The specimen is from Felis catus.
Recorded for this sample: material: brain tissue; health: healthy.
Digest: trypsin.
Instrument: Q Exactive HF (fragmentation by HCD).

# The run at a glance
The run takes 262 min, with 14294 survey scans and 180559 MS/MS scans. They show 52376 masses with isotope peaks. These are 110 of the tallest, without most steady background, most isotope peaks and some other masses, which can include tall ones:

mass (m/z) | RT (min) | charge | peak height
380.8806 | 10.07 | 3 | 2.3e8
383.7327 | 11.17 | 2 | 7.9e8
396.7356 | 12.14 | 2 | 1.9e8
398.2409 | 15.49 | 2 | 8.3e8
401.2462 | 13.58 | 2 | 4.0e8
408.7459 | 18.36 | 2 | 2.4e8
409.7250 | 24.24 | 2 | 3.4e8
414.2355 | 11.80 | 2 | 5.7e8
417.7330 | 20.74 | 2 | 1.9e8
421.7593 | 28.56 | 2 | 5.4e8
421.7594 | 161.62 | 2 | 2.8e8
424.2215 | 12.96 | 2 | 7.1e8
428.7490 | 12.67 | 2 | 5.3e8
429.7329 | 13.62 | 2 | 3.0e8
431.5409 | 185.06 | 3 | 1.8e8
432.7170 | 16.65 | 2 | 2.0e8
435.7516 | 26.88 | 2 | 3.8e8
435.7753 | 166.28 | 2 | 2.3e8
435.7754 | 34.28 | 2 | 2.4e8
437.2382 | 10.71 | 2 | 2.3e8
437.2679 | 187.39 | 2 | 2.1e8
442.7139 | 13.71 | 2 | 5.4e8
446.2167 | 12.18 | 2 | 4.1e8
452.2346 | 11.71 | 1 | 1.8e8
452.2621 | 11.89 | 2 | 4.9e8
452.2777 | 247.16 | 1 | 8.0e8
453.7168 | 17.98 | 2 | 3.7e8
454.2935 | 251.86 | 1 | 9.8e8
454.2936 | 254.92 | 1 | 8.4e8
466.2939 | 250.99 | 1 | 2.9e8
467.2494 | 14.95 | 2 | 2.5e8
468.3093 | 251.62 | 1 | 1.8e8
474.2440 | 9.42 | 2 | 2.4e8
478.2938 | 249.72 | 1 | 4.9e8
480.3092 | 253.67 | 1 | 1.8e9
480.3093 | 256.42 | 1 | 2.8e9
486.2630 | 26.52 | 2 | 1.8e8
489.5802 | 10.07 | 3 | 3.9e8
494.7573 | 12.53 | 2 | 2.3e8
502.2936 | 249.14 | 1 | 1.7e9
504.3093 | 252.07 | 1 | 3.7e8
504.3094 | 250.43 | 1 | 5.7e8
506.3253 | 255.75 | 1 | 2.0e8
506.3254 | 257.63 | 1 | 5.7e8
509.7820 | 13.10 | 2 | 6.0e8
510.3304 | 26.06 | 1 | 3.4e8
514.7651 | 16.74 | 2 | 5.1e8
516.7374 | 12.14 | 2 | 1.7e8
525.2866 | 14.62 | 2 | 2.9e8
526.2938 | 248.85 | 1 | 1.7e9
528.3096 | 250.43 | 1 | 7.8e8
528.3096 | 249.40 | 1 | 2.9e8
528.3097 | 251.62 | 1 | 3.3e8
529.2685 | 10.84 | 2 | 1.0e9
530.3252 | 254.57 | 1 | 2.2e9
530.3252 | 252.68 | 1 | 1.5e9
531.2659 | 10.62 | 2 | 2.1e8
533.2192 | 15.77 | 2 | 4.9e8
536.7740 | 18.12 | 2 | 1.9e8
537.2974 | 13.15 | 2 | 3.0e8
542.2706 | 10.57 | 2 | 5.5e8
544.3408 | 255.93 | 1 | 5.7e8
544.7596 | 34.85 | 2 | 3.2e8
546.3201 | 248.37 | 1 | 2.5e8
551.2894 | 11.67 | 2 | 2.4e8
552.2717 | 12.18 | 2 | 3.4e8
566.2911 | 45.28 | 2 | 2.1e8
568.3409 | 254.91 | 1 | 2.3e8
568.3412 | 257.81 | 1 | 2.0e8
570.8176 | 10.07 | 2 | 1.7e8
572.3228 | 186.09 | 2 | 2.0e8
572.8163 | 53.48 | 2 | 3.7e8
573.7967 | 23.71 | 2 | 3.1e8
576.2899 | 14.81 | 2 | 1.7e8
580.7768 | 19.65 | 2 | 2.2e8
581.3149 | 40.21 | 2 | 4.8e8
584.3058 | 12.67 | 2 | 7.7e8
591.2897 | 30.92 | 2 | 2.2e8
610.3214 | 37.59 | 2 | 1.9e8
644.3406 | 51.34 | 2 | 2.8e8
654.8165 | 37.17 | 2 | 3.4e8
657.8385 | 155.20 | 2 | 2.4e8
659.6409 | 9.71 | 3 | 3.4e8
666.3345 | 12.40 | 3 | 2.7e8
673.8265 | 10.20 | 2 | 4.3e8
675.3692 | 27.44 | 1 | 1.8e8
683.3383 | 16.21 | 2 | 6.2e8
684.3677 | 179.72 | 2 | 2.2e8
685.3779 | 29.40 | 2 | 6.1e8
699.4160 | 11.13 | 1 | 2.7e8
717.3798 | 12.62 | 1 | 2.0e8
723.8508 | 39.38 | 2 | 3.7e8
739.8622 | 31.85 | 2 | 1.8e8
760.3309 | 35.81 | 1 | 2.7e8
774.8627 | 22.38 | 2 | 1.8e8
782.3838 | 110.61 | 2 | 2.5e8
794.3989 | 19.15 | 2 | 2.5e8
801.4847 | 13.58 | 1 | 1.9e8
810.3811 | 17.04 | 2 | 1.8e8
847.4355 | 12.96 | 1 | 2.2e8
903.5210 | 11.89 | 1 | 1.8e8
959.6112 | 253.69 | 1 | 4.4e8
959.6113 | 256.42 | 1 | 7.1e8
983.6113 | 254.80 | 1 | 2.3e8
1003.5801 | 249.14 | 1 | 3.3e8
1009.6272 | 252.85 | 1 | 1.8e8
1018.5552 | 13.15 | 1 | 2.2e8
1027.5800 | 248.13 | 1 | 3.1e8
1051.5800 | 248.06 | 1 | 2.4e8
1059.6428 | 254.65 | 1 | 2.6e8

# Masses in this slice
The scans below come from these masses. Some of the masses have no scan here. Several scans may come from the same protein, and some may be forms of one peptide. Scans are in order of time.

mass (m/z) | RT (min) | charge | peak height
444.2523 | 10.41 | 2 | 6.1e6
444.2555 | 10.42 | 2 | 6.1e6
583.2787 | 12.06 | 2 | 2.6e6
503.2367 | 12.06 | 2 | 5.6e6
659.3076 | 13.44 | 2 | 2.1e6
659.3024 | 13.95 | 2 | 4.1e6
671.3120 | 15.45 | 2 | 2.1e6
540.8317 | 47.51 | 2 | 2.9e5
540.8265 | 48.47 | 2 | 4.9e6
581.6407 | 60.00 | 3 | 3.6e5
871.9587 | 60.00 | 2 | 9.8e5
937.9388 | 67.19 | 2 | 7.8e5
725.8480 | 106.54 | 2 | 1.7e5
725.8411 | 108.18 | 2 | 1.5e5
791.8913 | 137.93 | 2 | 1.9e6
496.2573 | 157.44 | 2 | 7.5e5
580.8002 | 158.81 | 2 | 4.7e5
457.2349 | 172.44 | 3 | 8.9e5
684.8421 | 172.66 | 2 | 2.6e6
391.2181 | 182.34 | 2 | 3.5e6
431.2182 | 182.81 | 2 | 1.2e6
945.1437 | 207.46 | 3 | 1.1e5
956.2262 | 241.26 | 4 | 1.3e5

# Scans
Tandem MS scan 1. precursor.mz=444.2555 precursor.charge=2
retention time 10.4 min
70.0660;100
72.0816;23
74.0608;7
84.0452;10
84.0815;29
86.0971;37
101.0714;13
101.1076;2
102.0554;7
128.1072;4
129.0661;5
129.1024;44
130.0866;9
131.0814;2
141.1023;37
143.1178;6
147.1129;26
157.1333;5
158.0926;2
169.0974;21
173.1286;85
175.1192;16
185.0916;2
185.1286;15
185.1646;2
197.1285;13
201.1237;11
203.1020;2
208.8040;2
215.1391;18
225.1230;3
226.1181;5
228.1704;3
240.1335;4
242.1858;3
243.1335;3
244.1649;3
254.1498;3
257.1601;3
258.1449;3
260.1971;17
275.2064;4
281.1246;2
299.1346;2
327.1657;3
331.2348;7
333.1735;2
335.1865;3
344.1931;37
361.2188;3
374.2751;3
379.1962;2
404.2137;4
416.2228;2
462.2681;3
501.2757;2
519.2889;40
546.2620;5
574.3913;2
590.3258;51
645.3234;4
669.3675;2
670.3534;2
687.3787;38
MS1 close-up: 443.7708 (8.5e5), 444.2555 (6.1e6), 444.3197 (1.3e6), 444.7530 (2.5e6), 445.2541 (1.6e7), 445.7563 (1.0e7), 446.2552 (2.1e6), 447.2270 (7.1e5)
Ion assignments:
  175.12 y1 +R
  361.22 y3 +SV
  462.27 y4 +T
  519.29 y5 +G
  590.33 y6 +A
  687.38 y7 +P
  344.19 y7++
  201.12 b2 +TV
  158.09 y1-NH3
  257.16 y2-NH3
  501.28 y5-H2O
  669.37 y7-H2O
  670.35 y7-NH3
  335.19 y7-H2O++
  74.06 a1
  173.13 a2
  101.07 internal AG-CO
  129.07 internal AG
  141.10 internal PA-CO
  169.10 internal PA
  197.13 internal VP
  226.12 internal PAG
  327.17 internal PAGT
  70.07 Imm-P
  72.08 Imm-V
Assignment: TVPAGTSVR
Reliability: 99%
Protein: Brevican core protein (BCAN, A0ABI7WQN2)

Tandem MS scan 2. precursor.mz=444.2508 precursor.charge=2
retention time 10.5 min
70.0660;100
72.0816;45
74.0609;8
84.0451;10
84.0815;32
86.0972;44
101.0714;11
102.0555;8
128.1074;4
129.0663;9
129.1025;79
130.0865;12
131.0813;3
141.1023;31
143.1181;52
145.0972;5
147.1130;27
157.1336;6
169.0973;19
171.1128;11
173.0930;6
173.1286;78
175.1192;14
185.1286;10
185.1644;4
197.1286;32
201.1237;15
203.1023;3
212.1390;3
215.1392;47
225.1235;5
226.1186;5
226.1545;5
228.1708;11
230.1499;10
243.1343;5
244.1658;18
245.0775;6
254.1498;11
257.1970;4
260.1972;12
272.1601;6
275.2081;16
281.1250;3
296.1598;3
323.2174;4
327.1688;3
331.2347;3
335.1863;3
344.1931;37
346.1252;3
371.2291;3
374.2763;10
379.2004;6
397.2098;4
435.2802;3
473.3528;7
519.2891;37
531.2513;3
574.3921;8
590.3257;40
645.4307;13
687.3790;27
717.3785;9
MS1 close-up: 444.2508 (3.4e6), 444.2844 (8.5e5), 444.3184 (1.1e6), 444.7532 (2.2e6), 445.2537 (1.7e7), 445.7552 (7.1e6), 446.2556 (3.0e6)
Same precursor as scan 1 and at about the same time. Shared peaks include scan 1's b2, y1, y5, y6, y7 and y7++.
Ion assignments:
  175.12 y1 +R
  519.29 y5
  590.33 y6 +A
  687.38 y7 +P
  344.19 y7++
  201.12 b2 +TV
  335.19 y7-H2O++
  74.06 a1
  173.13 a2
  226.12 internal PAG
  327.17 internal PAGT
  70.07 Imm-P
  72.08 Imm-V
Assignment: TVPAGTSVR
Reliability: 99%
Protein: Brevican core protein (BCAN, A0ABI7WQN2)

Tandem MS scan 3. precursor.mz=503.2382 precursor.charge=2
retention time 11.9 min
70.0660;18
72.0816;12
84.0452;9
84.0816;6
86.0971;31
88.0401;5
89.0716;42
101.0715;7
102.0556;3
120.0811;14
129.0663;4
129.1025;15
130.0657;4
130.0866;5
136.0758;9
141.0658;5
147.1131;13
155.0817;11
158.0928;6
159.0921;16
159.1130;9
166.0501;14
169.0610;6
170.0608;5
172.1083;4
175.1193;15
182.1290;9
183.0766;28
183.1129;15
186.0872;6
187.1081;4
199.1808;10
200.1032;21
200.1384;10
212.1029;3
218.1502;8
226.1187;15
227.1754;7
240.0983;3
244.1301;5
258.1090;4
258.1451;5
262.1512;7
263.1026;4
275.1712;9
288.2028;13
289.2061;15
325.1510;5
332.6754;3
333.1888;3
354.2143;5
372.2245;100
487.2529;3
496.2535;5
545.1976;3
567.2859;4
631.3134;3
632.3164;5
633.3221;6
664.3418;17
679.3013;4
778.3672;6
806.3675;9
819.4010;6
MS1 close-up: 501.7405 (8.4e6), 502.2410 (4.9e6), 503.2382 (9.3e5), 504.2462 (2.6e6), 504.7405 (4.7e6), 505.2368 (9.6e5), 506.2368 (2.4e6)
Ion assignments:
  147.11 y1 +K
  218.15 y2 +A
  275.17 y3 +G
  372.22 y4 +P
  487.25 y5 +D
  244.13 y5++
  806.37 y8 +GDF
  200.10 b2 +AQ
  129.10 y1-H2O
  130.09 y1-NH3
  200.14 y2-H2O
  258.15 y3-NH3
  354.21 y4-H2O
  183.08 b2-NH3
  240.10 b3-NH3
  172.11 a2
  226.12 internal PGA
  70.07 Imm-P
  84.05 Imm-Q-NH3
  84.08 Imm-K-NH3
  88.04 Imm-D
  101.07 Imm-Q
  120.08 Imm-F
Assignment: AQGDFDPGAK
Reliability: 99%
Protein: Angiotensin-converting enzyme (ACE, A0ABI7Z7Y4)

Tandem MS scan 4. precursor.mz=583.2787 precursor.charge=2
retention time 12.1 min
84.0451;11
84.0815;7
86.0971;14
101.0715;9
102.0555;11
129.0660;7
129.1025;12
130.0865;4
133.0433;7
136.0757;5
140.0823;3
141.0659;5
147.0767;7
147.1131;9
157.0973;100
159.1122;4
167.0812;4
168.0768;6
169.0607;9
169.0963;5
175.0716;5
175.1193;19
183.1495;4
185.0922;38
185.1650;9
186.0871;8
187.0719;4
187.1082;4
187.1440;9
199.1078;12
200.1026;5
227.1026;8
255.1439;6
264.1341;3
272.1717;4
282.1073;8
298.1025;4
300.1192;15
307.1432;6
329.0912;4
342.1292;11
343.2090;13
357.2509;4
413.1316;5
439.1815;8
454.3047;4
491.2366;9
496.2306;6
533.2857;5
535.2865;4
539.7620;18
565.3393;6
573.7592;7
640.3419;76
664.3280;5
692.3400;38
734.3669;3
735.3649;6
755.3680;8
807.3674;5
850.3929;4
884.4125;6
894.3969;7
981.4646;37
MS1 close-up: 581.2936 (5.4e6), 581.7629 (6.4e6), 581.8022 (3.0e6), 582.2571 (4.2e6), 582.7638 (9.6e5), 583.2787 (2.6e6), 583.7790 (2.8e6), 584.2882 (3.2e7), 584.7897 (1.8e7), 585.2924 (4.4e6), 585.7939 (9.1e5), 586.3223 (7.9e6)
Ion assignments:
  175.12 y1 +R
  272.17 y2 +P
  343.21 y3 +A
  640.34 y6 +PAE
  755.37 y7 +D
  884.41 y8 +E
  981.46 y9 +P
  491.24 y9++
  539.76 y10++ +P
  185.09 b2 +SP
  255.14 y2-NH3
  167.08 b2-H2O
  264.13 b3-H2O
  157.10 a2
  169.10 internal PA
  199.11 internal PE-CO
  227.10 internal PE
  342.13 internal PED
  439.18 internal PPED
  84.05 Imm-E-H2O
  102.06 Imm-E
Assignment: SPPEDPAEAPR
Reliability: 99%
Protein: Brevican core protein (BCAN, A0ABI7WQN2)

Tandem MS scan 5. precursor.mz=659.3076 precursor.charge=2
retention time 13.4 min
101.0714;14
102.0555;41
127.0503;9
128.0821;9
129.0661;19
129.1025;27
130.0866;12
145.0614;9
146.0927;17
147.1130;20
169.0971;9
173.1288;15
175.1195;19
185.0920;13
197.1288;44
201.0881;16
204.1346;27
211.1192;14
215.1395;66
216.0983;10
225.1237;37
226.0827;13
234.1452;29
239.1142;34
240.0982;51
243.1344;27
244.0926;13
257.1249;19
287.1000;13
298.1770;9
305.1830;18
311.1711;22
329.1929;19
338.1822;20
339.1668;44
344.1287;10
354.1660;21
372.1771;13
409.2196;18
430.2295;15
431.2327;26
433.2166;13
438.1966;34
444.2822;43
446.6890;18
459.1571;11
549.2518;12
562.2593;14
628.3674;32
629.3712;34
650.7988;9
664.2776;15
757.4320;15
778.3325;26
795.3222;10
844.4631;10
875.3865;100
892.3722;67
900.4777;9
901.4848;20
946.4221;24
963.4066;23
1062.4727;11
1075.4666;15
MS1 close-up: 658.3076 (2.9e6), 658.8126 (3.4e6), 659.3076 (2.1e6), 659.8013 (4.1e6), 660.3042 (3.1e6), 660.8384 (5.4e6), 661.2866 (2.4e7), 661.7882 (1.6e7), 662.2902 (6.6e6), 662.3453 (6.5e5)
Ion assignments:
  175.12 y1 +R
  433.22 y4 +NSG
  562.26 y5 +E
  778.33 y7 +SE
  875.39 y8 +P
  438.20 y8++
  946.42 y9 +A
  1075.47 y10 +E
  243.13 b2 +EL
  372.18 b3 +E
  225.12 b2-H2O
  354.17 b3-H2O
  102.06 a1
  215.14 a2
Assignment: ELEAPSEENSGR
Reliability: 99%
Protein: Brevican core protein (BCAN, A0ABI7WQN2)
Likely interfering peptide: QQVAPMDDETGK, charge 2, m/z 659.80; its peaks: y1 147.11, y2 204.13, b2 257.12, y3 305.18, y5 549.25, y6 664.28, y7 795.32, y8 892.37, y9 963.41, y10 1062.47

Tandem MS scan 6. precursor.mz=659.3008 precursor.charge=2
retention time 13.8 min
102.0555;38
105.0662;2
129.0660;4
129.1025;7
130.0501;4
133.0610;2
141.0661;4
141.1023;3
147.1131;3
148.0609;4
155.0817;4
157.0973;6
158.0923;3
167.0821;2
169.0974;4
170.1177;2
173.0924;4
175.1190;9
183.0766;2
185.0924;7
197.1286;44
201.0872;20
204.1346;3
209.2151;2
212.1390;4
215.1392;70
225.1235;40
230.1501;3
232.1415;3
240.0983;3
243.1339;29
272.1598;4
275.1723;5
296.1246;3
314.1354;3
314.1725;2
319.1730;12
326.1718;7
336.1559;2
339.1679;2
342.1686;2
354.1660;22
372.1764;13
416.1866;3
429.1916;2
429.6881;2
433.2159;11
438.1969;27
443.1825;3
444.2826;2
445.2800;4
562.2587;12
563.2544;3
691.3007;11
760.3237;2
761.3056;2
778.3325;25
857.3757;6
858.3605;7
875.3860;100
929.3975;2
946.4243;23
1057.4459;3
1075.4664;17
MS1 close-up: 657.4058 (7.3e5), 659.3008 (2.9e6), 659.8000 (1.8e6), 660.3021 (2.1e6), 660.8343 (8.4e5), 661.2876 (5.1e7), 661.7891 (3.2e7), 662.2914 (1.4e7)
The same precursor as scan 5 and at about the same time. Recurring here: that scan's y1, y4, y5, y7, y8, y8++, y9 and y10.
Ion assignments:
  175.12 y1 +R
  232.14 y2 +G
  319.17 y3 +S
  433.22 y4 +N
  562.26 y5 +E
  691.30 y6 +E
  778.33 y7 +S
  875.39 y8 +P
  438.20 y8++
  946.42 y9 +A
  1075.47 y10 +E
  243.13 b2 +EL
  372.18 b3 +E
  158.09 y1-NH3
  416.19 y4-NH3
  760.32 y7-H2O
  761.31 y7-NH3
  857.38 y8-H2O
  858.36 y8-NH3
  429.19 y8-H2O++
  429.69 y8-NH3++
  929.40 y9-NH3
  1057.45 y10-H2O
  225.12 b2-H2O
  354.17 b3-H2O
  102.06 a1
  215.14 a2
  141.10 internal AP-CO
  157.10 internal PS-CO
  167.08 internal PS-H2O
  169.10 internal AP
  173.09 internal EA-CO
  183.08 internal EA-H2O
  185.09 internal PS
  201.09 internal EA
  296.12 internal PSE-H2O
  314.14 internal PSE
  314.17 internal LEA
Assignment: ELEAPSEENSGR
Reliability: 99%
Protein: Brevican core protein (BCAN, A0ABI7WQN2)

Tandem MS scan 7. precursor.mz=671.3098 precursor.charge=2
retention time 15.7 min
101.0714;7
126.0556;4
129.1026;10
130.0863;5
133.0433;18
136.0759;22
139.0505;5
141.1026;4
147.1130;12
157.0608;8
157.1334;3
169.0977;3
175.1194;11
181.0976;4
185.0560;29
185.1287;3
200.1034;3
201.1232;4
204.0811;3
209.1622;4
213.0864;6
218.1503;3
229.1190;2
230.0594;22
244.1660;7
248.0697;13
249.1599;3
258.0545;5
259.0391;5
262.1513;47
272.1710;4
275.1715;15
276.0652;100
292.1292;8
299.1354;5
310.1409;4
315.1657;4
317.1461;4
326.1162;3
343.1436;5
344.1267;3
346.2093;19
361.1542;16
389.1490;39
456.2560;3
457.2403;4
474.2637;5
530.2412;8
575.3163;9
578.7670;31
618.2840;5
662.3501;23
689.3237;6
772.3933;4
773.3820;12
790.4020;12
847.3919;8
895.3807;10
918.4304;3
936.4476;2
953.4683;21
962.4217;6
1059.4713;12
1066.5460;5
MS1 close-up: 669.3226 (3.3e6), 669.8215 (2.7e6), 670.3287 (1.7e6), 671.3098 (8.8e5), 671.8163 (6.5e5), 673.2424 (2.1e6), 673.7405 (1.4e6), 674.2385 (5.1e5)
Ion assignments:
  147.11 y1 +K
  218.15 y2 +A
  275.17 y3 +G
  346.21 y4 +A
  474.26 y5 +Q
  575.32 y6 +T
  662.35 y7 +S
  790.40 y8 +Q
  953.47 y9 +Y
  1066.55 y10 +I
  276.07 b2 +C(+57.02)D
  389.15 b3 +I
  129.10 y1-H2O
  130.09 y1-NH3
  201.12 y2-NH3
  457.24 y5-NH3
  772.39 y8-H2O
  773.38 y8-NH3
  936.45 y9-NH3
  258.05 b2-H2O
  133.04 a1
  248.07 a2
  361.15 a3
  200.10 internal QA
  229.12 internal DI
  292.13 internal YQ
  299.14 internal QST-H2O
  317.15 internal QST
  101.07 Imm-Q
  136.08 Imm-Y
Assignment: C(+57.02)DIYQSTQAGAK
Reliability: 99%
Protein: Angiotensin-converting enzyme (ACE, A0ABI7Z7Y4)

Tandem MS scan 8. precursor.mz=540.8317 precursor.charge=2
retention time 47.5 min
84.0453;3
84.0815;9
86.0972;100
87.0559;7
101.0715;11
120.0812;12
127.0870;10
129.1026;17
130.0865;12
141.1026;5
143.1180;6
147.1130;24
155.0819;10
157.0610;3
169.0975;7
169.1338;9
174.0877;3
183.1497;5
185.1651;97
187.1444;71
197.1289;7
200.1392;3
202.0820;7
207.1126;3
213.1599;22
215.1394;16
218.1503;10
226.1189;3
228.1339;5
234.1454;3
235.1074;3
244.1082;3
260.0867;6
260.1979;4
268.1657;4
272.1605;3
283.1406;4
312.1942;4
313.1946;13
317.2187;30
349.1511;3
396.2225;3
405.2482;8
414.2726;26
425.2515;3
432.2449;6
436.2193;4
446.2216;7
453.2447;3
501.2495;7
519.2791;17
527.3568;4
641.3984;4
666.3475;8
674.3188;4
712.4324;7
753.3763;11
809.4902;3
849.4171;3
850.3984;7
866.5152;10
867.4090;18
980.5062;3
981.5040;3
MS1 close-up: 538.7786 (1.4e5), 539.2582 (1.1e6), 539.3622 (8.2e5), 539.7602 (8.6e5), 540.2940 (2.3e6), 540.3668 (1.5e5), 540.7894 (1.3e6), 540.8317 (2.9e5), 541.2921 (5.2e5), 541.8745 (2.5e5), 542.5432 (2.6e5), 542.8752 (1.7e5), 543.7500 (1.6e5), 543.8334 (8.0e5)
Ion assignments:
  147.11 y1 +K
  218.15 y2 +A
  317.22 y3 +V
  414.27 y4 +P
  527.36 y5 +L
  641.40 y6 +N
  712.43 y7 +A
  809.49 y8 +P
  405.25 y8++
  866.52 y9 +G
  215.14 b2 +TL
  272.16 b3 +G
  129.10 y1-H2O
  130.09 y1-NH3
  200.14 y2-H2O
  197.13 b2-H2O
  187.14 a2
  127.09 internal GP-CO
  141.10 internal PA-CO
  155.08 internal GP
  169.10 internal PA
  226.12 internal GPA
  228.13 internal NL
  268.17 internal LGP
  283.14 internal PAN
  396.22 internal PANL
  84.08 Imm-K-NH3
  86.10 Imm-L/I
  87.06 Imm-N
Assignment: TLGPANLPVAK
Reliability: 99%
Protein: Angiotensin-converting enzyme (ACE, A0ABI7Z7Y4)
Likely interfering peptide: VLNSFSDGLK, charge 2, m/z 540.29; its peaks: b2 213.16, y2 260.20, y4 432.24, y5 519.28, y6 666.35, y7 753.38, y9 980.51

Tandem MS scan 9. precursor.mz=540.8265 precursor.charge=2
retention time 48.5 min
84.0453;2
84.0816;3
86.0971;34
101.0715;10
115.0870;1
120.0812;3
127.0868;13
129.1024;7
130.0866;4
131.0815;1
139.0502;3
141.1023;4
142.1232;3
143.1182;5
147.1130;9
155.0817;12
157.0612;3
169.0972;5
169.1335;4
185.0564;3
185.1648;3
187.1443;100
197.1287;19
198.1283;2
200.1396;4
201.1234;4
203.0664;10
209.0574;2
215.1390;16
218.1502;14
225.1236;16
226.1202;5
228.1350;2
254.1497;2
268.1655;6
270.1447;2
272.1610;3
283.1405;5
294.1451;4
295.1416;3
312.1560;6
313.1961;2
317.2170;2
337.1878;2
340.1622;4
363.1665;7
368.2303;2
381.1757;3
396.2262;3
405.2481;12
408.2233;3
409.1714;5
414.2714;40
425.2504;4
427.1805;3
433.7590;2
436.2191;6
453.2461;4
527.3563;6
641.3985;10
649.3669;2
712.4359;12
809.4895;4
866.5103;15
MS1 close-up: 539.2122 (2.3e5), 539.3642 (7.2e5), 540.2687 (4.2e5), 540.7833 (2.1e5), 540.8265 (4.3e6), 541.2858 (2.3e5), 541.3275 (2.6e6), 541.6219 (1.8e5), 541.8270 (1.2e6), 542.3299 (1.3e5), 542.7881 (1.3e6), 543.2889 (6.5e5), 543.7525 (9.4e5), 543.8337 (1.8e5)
Same precursor as scan 8. The peaks in common include scan 8's y3, y4, y5, y6, y7, y8, y8++ and y9.
Ion assignments:
  147.11 y1 +K
  218.15 y2 +A
  317.22 y3 +V
  414.27 y4 +P
  527.36 y5 +L
  641.40 y6 +N
  712.44 y7 +A
  809.49 y8 +P
  405.25 y8++
  866.51 y9 +G
  433.76 y9++
  215.14 b2 +TL
  272.16 b3 +G
  129.10 y1-H2O
  130.09 y1-NH3
  200.14 y2-H2O
  201.12 y2-NH3
  425.25 y9-NH3++
  197.13 b2-H2O
  254.15 b3-H2O
  649.37 b7-H2O
  187.14 a2
  127.09 internal GP-CO
  141.10 internal PA-CO
  155.08 internal GP
  169.10 internal PA
  226.12 internal GPA
  228.14 internal NL
  268.17 internal LGP
  283.14 internal PAN
  340.16 internal GPAN
  396.23 internal PANL
  84.08 Imm-K-NH3
  86.10 Imm-L/I
Assignment: TLGPANLPVAK
Reliability: 99%
Protein: Angiotensin-converting enzyme (ACE, A0ABI7Z7Y4)

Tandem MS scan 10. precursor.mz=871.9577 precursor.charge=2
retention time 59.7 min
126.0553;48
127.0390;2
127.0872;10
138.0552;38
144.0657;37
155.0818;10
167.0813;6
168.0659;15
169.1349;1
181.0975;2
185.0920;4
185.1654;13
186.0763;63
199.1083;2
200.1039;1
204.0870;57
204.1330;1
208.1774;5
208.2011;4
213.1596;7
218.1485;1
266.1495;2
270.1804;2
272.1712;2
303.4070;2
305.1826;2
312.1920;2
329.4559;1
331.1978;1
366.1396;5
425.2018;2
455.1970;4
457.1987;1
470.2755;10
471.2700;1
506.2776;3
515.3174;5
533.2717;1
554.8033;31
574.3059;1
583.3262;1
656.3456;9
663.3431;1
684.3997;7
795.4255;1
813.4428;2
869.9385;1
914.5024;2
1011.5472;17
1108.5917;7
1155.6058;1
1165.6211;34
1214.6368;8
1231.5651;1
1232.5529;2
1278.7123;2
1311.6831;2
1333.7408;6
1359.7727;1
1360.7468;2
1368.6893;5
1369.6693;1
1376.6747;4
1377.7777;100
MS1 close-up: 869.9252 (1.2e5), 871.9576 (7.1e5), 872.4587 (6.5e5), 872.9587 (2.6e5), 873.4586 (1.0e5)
Ion assignments:
  272.17 y2 +PR
  470.28 y4 +PT
  684.40 y6 +TL
  813.44 y7 +E
  914.50 y8 +T
  1011.55 y9 +P
  506.28 y9++
  1108.59 y10 +P
  554.80 y10++
  1165.62 y11 +G
  1278.71 y12 +L
  213.16 b2 +VL
  270.18 b3 +G
  795.43 b8
  574.31 y11-H2O++
  185.17 a2
  138.06 HexNAc fragment oxonium
  144.07 HexNAc fragment oxonium
  168.07 HexNAc-2H2O oxonium
  186.08 HexNAc-H2O oxonium
  204.09 HexNAc oxonium
  366.14 HexHexNAc oxonium
  1377.78 Y0
  127.09 internal GP-CO
  155.08 internal GP
  181.10 internal PT-H2O
  199.11 internal PT
  312.19 internal TLP
  425.20 internal PPTE
Assignment: VLGPPTETLPTPR + O-linked sugar of composition HexNAc1Hex1 (+365.132 Da) (site open)
Reliability: 90%
Protein: Brevican core protein (BCAN, A0ABI7WQN2)

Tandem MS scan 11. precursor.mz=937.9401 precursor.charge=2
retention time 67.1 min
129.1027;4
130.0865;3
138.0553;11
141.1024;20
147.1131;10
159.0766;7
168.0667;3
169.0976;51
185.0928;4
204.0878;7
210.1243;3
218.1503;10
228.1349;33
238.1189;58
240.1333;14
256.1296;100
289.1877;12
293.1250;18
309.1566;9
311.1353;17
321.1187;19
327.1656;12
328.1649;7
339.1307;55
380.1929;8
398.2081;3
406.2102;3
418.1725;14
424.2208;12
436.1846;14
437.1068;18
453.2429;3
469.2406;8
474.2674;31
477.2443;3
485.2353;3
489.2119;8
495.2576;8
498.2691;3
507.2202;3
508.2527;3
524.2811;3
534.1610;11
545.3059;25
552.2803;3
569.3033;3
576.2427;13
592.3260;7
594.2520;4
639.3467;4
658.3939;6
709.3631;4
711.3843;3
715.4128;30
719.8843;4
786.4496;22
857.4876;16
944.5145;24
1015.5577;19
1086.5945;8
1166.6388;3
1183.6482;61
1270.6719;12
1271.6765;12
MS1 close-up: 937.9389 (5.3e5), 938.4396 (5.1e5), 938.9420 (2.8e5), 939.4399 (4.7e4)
Ion assignments: -
Assignment: none found

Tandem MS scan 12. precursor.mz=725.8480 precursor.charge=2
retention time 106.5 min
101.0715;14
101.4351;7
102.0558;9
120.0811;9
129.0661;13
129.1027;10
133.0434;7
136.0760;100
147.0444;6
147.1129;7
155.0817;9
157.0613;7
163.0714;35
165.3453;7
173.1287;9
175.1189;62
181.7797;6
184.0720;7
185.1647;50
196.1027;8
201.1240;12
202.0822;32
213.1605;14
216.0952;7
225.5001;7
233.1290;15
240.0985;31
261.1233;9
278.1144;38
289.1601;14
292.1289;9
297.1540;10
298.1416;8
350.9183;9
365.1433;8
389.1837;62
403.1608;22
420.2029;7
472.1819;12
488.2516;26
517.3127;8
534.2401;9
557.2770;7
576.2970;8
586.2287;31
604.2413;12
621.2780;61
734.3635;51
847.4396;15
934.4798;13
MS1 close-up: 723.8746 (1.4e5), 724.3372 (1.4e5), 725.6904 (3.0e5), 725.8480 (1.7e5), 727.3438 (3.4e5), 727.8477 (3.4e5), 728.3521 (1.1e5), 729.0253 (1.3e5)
Ion assignments:
  175.12 y1 +R
  289.16 y2 +N
  420.20 y3 +M
  534.24 y4 +N
  621.28 y5 +S
  734.36 y6 +L
  847.44 y7 +L
  934.48 y8 +S
  240.10 b2 +(-17.03)-QQ
  403.16 b3 +Y
  604.24 b5 +NS
  586.23 b5-H2O
  173.13 internal SL-CO
  184.07 internal NS-H2O
  201.12 internal SL
  202.08 internal NS
  278.11 internal YN
  292.13 internal QY
  365.14 internal YNS
  101.07 Imm-Q
  136.08 Imm-Y
Assignment: (-17.03)-QQYNSLLSNMNR
Reliability: 99%
Protein: Angiotensin-converting enzyme (ACE, A0ABI7Z7Y4)

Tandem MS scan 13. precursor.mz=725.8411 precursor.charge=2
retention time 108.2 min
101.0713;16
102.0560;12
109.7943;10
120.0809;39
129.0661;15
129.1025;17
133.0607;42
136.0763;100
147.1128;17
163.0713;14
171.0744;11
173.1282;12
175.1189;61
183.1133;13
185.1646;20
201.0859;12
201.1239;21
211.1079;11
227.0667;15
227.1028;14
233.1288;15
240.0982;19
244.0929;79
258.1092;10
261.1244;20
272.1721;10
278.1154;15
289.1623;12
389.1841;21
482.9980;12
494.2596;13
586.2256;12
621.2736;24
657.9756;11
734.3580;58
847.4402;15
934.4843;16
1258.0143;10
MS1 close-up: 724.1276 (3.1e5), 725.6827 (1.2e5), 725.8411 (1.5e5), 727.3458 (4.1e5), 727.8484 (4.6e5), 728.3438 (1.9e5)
Same precursor as scan 12, but 2 min later. Shared peaks include that scan's b2, y1, y2, y5, y6, y7 and y8.
Ion assignments:
  175.12 y1 +R
  289.16 y2 +N
  621.27 y5 +SNM
  734.36 y6 +L
  847.44 y7 +L
  934.48 y8 +S
  240.10 b2 +(-17.03)-QQ
  586.23 b5-H2O
  101.07 Imm-Q
  136.08 Imm-Y
Assignment: (-17.03)-QQYNSLLSNMNR
Reliability: 99%
Protein: Angiotensin-converting enzyme (ACE, A0ABI7Z7Y4)

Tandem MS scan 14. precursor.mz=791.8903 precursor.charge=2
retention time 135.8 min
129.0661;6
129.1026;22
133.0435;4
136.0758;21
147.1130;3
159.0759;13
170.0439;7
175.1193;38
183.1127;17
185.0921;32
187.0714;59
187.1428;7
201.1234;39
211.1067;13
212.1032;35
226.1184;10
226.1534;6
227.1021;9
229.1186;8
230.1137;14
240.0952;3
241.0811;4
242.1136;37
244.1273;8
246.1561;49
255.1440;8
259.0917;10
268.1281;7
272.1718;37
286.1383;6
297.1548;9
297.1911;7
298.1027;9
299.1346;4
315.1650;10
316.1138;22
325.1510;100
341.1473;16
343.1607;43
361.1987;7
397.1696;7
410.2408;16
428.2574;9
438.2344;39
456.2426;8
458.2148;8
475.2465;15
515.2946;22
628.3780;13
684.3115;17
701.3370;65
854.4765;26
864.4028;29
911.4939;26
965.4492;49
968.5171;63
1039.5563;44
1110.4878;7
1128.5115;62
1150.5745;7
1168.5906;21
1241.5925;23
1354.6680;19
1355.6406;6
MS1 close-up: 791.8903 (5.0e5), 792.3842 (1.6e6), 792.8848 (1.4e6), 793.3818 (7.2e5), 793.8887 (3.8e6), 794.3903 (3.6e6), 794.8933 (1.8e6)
Ion assignments:
  175.12 y1 +R
  272.17 y2 +P
  428.26 y4 +GV
  515.29 y5 +S
  628.38 y6 +L
  854.48 y8 +PE
  911.49 y9 +G
  968.52 y10 +G
  1039.56 y11 +A
  1168.59 y12 +E
  1354.67 y14 +GE
  229.12 b2 +EV
  286.14 b3 +G
  255.14 y2-NH3
  1150.57 y12-H2O
  211.11 b2-H2O
  268.13 b3-H2O
  397.17 b4-H2O
  201.12 a2
  212.10 internal GGP
  226.12 internal SGV-H2O
  244.13 internal SGV
  298.10 internal GEE-H2O
  316.11 internal GEE
  341.15 internal GGPE
Assignment: EVGEEAGGPELSGVPR
Reliability: 99%
Protein: Brevican core protein (BCAN, A0ABI7WQN2)

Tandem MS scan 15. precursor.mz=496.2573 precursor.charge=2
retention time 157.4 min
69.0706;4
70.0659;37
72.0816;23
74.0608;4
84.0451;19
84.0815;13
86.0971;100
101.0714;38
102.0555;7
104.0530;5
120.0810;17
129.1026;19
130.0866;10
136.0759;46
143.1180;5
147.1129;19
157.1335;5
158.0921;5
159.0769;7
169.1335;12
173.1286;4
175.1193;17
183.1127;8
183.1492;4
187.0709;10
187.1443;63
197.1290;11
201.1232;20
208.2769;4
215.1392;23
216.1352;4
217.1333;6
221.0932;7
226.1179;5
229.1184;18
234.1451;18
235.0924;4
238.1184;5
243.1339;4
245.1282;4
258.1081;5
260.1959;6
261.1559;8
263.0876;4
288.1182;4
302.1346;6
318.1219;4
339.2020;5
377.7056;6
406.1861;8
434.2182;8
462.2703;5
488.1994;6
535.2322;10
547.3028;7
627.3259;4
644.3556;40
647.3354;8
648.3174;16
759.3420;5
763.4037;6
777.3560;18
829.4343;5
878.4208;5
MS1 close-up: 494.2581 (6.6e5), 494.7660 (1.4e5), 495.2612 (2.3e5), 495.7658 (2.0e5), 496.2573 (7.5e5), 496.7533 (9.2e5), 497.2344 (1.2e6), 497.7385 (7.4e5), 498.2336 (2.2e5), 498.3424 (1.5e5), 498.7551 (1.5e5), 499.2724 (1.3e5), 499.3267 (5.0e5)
Ion assignments:
  147.11 y1 +K
  260.20 y2 +I
  462.27 y4 +AM
  763.40 y7 +ATE
  878.42 y8 +D
  229.12 b2 +ID
  129.10 y1-H2O
  130.09 y1-NH3
  201.12 a2
  288.12 internal DAT
  302.13 internal ATE
  74.06 Imm-T
  84.05 Imm-E-H2O
  84.08 Imm-K-NH3
  86.10 Imm-L/I
  102.06 Imm-E
  104.05 Imm-M
Assignment: IDATEAMIK
Reliability: 70%
Protein: Angiotensin-converting enzyme (ACE, A0ABI7Z7Y4), if the peptide is right
Likely interfering peptide: YGQPIQMR, charge 2, m/z 496.76; its peaks: y1 175.12, b2 221.09, y3 434.22, y4 547.30, y5 644.36, y7 829.43

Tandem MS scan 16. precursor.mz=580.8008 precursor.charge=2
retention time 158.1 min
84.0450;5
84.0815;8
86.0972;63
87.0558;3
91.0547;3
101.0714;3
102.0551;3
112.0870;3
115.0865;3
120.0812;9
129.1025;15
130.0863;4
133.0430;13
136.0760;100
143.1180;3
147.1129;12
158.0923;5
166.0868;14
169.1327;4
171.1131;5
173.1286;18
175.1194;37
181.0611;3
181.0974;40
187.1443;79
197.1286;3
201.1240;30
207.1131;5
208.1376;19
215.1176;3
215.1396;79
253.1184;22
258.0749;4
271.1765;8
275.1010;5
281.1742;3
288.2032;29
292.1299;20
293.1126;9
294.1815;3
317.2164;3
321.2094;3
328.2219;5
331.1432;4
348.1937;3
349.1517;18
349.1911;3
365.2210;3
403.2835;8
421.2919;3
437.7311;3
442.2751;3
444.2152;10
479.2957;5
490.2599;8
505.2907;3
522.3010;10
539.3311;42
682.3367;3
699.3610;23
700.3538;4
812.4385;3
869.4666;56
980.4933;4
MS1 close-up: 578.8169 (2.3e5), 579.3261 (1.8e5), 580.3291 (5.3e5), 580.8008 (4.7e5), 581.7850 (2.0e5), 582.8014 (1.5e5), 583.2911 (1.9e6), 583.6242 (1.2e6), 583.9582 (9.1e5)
Ion assignments:
  175.12 y1 +R
  442.28 y4 +PVA
  539.33 y5 +P
  699.36 y6 +C(+57.02)
  812.44 y7 +L
  869.47 y8 +G
  292.13 b2 +YQ
  349.15 b3 +G
  158.09 y1-NH3
  522.30 y5-NH3
  682.34 y6-NH3
  980.49 y9-NH3
  275.10 b2-NH3
  331.14 b3-H2O
  143.12 internal GL-CO
  169.13 internal PV-CO
  171.11 internal GL
  197.13 internal PV
  294.18 internal PPV
  365.22 internal PPVA
  84.05 Imm-Q-NH3
  86.10 Imm-L/I
  101.07 Imm-Q
  112.09 Imm-R-NH3
  133.04 Imm-C(cam)
  136.08 Imm-Y
Assignment: YQGLC(+57.02)PPVAR
Reliability: 99%
Protein: Angiotensin-converting enzyme (ACE, A0ABI7Z7Y4)

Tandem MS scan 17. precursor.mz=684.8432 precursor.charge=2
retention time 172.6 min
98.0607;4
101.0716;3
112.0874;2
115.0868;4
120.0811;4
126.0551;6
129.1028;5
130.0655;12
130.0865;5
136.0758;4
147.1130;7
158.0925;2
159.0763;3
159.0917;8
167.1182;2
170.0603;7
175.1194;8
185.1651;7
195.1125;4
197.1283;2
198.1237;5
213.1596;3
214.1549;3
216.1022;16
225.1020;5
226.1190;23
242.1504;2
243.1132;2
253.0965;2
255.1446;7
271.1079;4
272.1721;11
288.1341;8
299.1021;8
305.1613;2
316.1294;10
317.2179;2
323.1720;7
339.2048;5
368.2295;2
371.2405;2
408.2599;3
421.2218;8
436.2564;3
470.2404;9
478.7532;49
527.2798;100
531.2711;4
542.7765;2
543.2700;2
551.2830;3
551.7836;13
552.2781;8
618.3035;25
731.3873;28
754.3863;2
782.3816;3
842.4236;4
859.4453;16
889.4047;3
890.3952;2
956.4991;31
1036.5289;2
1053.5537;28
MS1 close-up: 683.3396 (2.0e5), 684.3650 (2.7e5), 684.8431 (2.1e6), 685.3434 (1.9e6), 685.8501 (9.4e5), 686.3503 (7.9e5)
Ion assignments:
  175.12 y1 +R
  272.17 y2 +P
  371.24 y3 +V
  531.27 y4 +C(+57.02)
  618.30 y5 +S
  731.39 y6 +I
  859.45 y7 +Q
  956.50 y8 +P
  478.75 y8++
  1053.55 y9 +P
  527.28 y9++
  316.13 b2 +WE
  158.09 y1-NH3
  255.14 y2-NH3
  842.42 y7-NH3
  421.22 y7-H2O++
  470.24 y8-NH3++
  1036.53 y9-NH3
  288.13 a2
  167.12 internal PP-CO
  195.11 internal PP
  197.13 internal VP
  198.12 internal PQ-CO
  214.15 internal QI-CO
  226.12 internal PQ
  242.15 internal QI
  323.17 internal PPQ
  339.20 internal PQI
  436.26 internal PPQI
  101.07 Imm-Q
  112.09 Imm-R-NH3
  159.09 Imm-W
Assignment: WEPPQISC(+57.02)VPR
Reliability: 99%
Protein: Brevican core protein (BCAN, A0ABI7WQN2)

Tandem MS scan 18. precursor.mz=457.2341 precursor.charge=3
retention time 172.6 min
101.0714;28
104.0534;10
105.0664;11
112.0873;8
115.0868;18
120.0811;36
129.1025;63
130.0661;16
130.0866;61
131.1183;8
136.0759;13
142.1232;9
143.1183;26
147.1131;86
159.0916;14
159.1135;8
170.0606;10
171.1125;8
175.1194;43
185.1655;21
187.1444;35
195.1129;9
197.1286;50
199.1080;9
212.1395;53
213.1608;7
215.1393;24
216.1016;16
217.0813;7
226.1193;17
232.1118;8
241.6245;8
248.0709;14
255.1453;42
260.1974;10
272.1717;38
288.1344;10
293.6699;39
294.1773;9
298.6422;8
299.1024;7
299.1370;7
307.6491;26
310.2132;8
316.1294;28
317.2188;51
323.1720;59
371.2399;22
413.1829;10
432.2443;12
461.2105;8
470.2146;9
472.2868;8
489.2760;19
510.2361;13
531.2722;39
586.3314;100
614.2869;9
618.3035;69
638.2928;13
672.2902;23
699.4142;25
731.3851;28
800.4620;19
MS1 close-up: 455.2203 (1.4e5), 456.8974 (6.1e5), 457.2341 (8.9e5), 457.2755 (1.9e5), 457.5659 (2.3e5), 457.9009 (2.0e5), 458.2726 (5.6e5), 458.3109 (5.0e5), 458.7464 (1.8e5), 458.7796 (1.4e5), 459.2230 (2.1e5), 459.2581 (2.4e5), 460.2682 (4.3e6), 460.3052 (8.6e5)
Ion assignments:
  175.12 y1 +R
  272.17 y2 +P
  371.24 y3 +V
  531.27 y4 +C(+57.02)
  618.30 y5 +S
  731.39 y6 +I
  316.13 b2 +WE
  413.18 b3 +P
  510.24 b4 +P
  638.29 b5 +Q
  255.15 y2-NH3
  288.13 a2
  323.17 internal PPQ
  101.07 Imm-Q
  112.09 Imm-R-NH3
  159.09 Imm-W
Assignment: WEPPQISC(+57.02)VPR picked at isotope +1
Reliability: 99%
Protein: Brevican core protein (BCAN, A0ABI7WQN2)

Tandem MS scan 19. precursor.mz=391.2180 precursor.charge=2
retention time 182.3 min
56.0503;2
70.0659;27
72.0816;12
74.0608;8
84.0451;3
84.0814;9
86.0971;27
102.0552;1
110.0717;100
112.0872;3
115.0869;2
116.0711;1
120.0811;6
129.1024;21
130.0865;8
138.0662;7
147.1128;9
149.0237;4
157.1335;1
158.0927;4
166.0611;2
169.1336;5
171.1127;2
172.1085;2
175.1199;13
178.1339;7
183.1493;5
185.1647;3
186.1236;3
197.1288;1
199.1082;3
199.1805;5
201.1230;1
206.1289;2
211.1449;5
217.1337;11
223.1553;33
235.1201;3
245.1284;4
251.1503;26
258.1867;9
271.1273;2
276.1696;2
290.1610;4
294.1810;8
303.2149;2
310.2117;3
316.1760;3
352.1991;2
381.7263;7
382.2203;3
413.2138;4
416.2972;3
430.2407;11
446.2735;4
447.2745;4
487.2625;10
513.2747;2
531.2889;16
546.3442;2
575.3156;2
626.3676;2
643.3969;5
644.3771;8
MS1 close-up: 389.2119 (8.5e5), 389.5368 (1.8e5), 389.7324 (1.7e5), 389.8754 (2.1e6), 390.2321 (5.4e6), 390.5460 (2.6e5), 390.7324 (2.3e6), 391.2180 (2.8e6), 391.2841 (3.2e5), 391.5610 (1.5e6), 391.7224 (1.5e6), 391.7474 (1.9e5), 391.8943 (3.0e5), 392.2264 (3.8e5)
Ion assignments:
  175.12 y1 +R
  430.24 y4 +PTG
  531.29 y5 +T
  644.38 y6 +L
  251.15 b2 +HL
  352.20 b3 +T
  158.09 y1-NH3
  413.21 y4-NH3
  513.27 y5-H2O
  626.37 y6-H2O
  223.16 a2
  382.22 precursor-H2O++
  171.11 internal TP-CO
  199.11 internal TP
  70.07 Imm-P
  74.06 Imm-T
  86.10 Imm-L/I
  110.07 Imm-H
  112.09 Imm-R-NH3
Assignment: HLTPTGR
Reliability: 85%
Other possibilities: HLTPASR, 5%
Protein: Limbic system associated membrane protein (LSAMP, A0ABI7XTE1)

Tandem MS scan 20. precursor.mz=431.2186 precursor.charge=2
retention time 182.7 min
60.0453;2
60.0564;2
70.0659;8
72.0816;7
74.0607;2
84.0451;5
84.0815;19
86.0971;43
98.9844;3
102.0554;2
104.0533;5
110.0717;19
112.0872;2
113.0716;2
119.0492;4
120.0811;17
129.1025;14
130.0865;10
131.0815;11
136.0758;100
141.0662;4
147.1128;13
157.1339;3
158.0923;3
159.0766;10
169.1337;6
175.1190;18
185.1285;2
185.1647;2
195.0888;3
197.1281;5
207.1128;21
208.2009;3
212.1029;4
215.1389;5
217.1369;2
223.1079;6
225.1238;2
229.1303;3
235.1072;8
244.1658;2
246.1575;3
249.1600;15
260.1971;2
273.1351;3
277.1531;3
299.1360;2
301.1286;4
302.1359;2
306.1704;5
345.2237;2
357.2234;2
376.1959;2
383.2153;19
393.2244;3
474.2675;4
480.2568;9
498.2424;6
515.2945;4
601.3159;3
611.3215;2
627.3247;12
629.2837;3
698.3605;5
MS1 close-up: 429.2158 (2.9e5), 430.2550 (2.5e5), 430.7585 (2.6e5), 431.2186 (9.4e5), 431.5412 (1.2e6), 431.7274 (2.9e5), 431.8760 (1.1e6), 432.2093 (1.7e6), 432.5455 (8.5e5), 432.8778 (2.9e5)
Ion assignments:
  175.12 y1 +R
  246.16 y2 +A
  393.22 y3 +F
  480.26 y4 +S
  627.32 y5 +F
  698.36 y6 +A
  235.11 b2 +YA
  158.09 y1-NH3
  229.13 y2-NH3
  376.20 y3-NH3
  207.11 a2
  60.05 Imm-S
  112.09 Imm-R-NH3
  120.08 Imm-F
  136.08 Imm-Y
Assignment: YAFSFAR
Reliability: 99%
Protein: Brevican core protein (BCAN, A0ABI7WQN2)

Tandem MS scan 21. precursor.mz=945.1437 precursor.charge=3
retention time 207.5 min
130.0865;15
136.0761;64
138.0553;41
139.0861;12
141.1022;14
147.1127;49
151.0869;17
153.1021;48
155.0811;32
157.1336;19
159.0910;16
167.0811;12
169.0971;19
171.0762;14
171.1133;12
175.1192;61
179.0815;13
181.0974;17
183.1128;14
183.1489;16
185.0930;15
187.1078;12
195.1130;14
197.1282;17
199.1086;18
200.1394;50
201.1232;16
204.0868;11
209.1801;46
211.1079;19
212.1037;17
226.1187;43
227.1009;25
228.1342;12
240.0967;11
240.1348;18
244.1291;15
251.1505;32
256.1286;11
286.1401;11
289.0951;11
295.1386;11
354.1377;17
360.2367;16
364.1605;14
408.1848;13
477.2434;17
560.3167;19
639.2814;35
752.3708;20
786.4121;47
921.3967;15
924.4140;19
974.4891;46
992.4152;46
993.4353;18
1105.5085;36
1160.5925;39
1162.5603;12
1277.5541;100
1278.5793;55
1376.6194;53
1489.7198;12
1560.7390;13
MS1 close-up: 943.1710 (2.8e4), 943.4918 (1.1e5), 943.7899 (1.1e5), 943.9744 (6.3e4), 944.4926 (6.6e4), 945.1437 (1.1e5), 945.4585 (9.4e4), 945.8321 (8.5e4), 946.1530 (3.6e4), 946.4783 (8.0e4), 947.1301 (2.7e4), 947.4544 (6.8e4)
Ion assignments:
  147.11 y1 +K
  560.32 y4 +HLY
  786.41 y6 +PE
  974.49 y8 +ST
  1160.59 y10 +SV
  240.10 b3 +(-17.03)-QGA
  354.14 b4 +N
  992.42 b10
  1105.51 b11 +I
  1277.55 b13 +GD
  639.28 b13++
  1376.62 b14 +V
  1489.72 b15 +L
  1560.74 b16 +A
  130.09 y1-NH3
  212.10 a3
  286.14 internal IGD
  364.16 internal PEH
  477.24 internal PEHL
  136.08 Imm-Y
Assignment: (-17.03)-QGANPGFHEAIGDVLALSVSTPEHLYK
Reliability: 99%
Protein: Angiotensin-converting enzyme (ACE, A0ABI7Z7Y4)

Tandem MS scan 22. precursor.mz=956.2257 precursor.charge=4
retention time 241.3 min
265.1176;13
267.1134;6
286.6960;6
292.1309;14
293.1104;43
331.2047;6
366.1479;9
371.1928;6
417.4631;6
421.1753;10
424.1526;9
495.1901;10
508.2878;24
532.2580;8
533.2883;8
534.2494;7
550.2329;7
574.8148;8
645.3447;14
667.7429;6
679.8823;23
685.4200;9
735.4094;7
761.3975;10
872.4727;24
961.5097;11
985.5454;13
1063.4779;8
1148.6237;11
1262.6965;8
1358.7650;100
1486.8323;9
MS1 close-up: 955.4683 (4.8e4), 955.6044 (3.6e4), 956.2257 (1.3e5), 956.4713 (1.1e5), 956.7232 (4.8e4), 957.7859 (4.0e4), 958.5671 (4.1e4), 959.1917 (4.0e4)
Ion assignments:
  508.29 y4
  645.34 y5 +H
  872.47 y7 +NL
  1148.62 y9 +YL
  574.81 y9++
  1358.77 y11 +PL
  679.88 y11++
  366.15 b3 +AMY
  495.19 b4 +E
  265.12 internal YE-CO
  292.13 internal YQ
  293.11 internal YE
  371.19 internal LEQ
  424.15 internal MYE
Assignment: AMYEMPTLEHDLEQLYQELQPLYLNLHAYVR picked at isotope +1
Reliability: 75%
Protein: Angiotensin-converting enzyme (ACE, A0ABI7Z7Y4), if the peptide is right

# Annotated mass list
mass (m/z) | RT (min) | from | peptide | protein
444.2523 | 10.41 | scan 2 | TVPAGTSVR | BCAN
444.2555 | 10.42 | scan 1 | TVPAGTSVR | BCAN
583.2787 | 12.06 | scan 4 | SPPEDPAEAPR | BCAN
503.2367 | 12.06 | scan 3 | AQGDFDPGAK | ACE
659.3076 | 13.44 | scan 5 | ELEAPSEENSGR | BCAN
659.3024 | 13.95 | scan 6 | ELEAPSEENSGR | BCAN
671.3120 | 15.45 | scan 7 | C(+57.02)DIYQSTQAGAK | ACE
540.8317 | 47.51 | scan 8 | TLGPANLPVAK | ACE
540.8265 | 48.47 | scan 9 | TLGPANLPVAK | ACE
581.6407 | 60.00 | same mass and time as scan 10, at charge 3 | VLGPPTETLPTPR, carrying O-linked sugar of composition HexNAc1Hex1 (+365.132 Da) at an undetermined site | BCAN
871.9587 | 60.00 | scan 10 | VLGPPTETLPTPR + O-linked sugar of composition HexNAc1Hex1 (+365.132 Da) (site open) | BCAN
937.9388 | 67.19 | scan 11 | no label | -
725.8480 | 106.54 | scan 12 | (-17.03)-QQYNSLLSNMNR | ACE
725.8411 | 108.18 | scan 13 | (-17.03)-QQYNSLLSNMNR | ACE
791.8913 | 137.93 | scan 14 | EVGEEAGGPELSGVPR | BCAN
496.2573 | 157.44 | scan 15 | IDATEAMIK (uncertain) | ACE, if the peptide is right
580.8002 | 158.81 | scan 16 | YQGLC(+57.02)PPVAR | ACE
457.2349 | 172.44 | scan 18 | WEPPQISC(+57.02)VPR picked at isotope +1 | BCAN
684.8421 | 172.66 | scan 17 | WEPPQISC(+57.02)VPR | BCAN
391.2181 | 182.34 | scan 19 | HLTPTGR | LSAMP
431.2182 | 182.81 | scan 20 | YAFSFAR | BCAN
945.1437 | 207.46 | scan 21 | (-17.03)-QGANPGFHEAIGDVLALSVSTPEHLYK | ACE
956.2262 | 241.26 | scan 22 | AMYEMPTLEHDLEQLYQELQPLYLNLHAYVR picked at isotope +1 (uncertain) | ACE, if the peptide is right

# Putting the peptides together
- Scans 1, 2, 4, 5, 6, 10, 14, 17, 18 and 20: 7 peptides of Brevican core protein (BCAN, A0ABI7WQN2). These scans cover residues 177-183, 424-434, 533-545, 562-577, 604-624 and 862-872 of its 908 residues.
- Scans 3, 7, 8, 9, 12, 13, 16 and 21: 6 peptides of Angiotensin-converting enzyme (ACE, A0ABI7Z7Y4). These scans cover residues 135-145, 147-158, 420-446, 567-578 and 1107-1126 of its 1316 residues. Scans 15 and 22 may belong here too.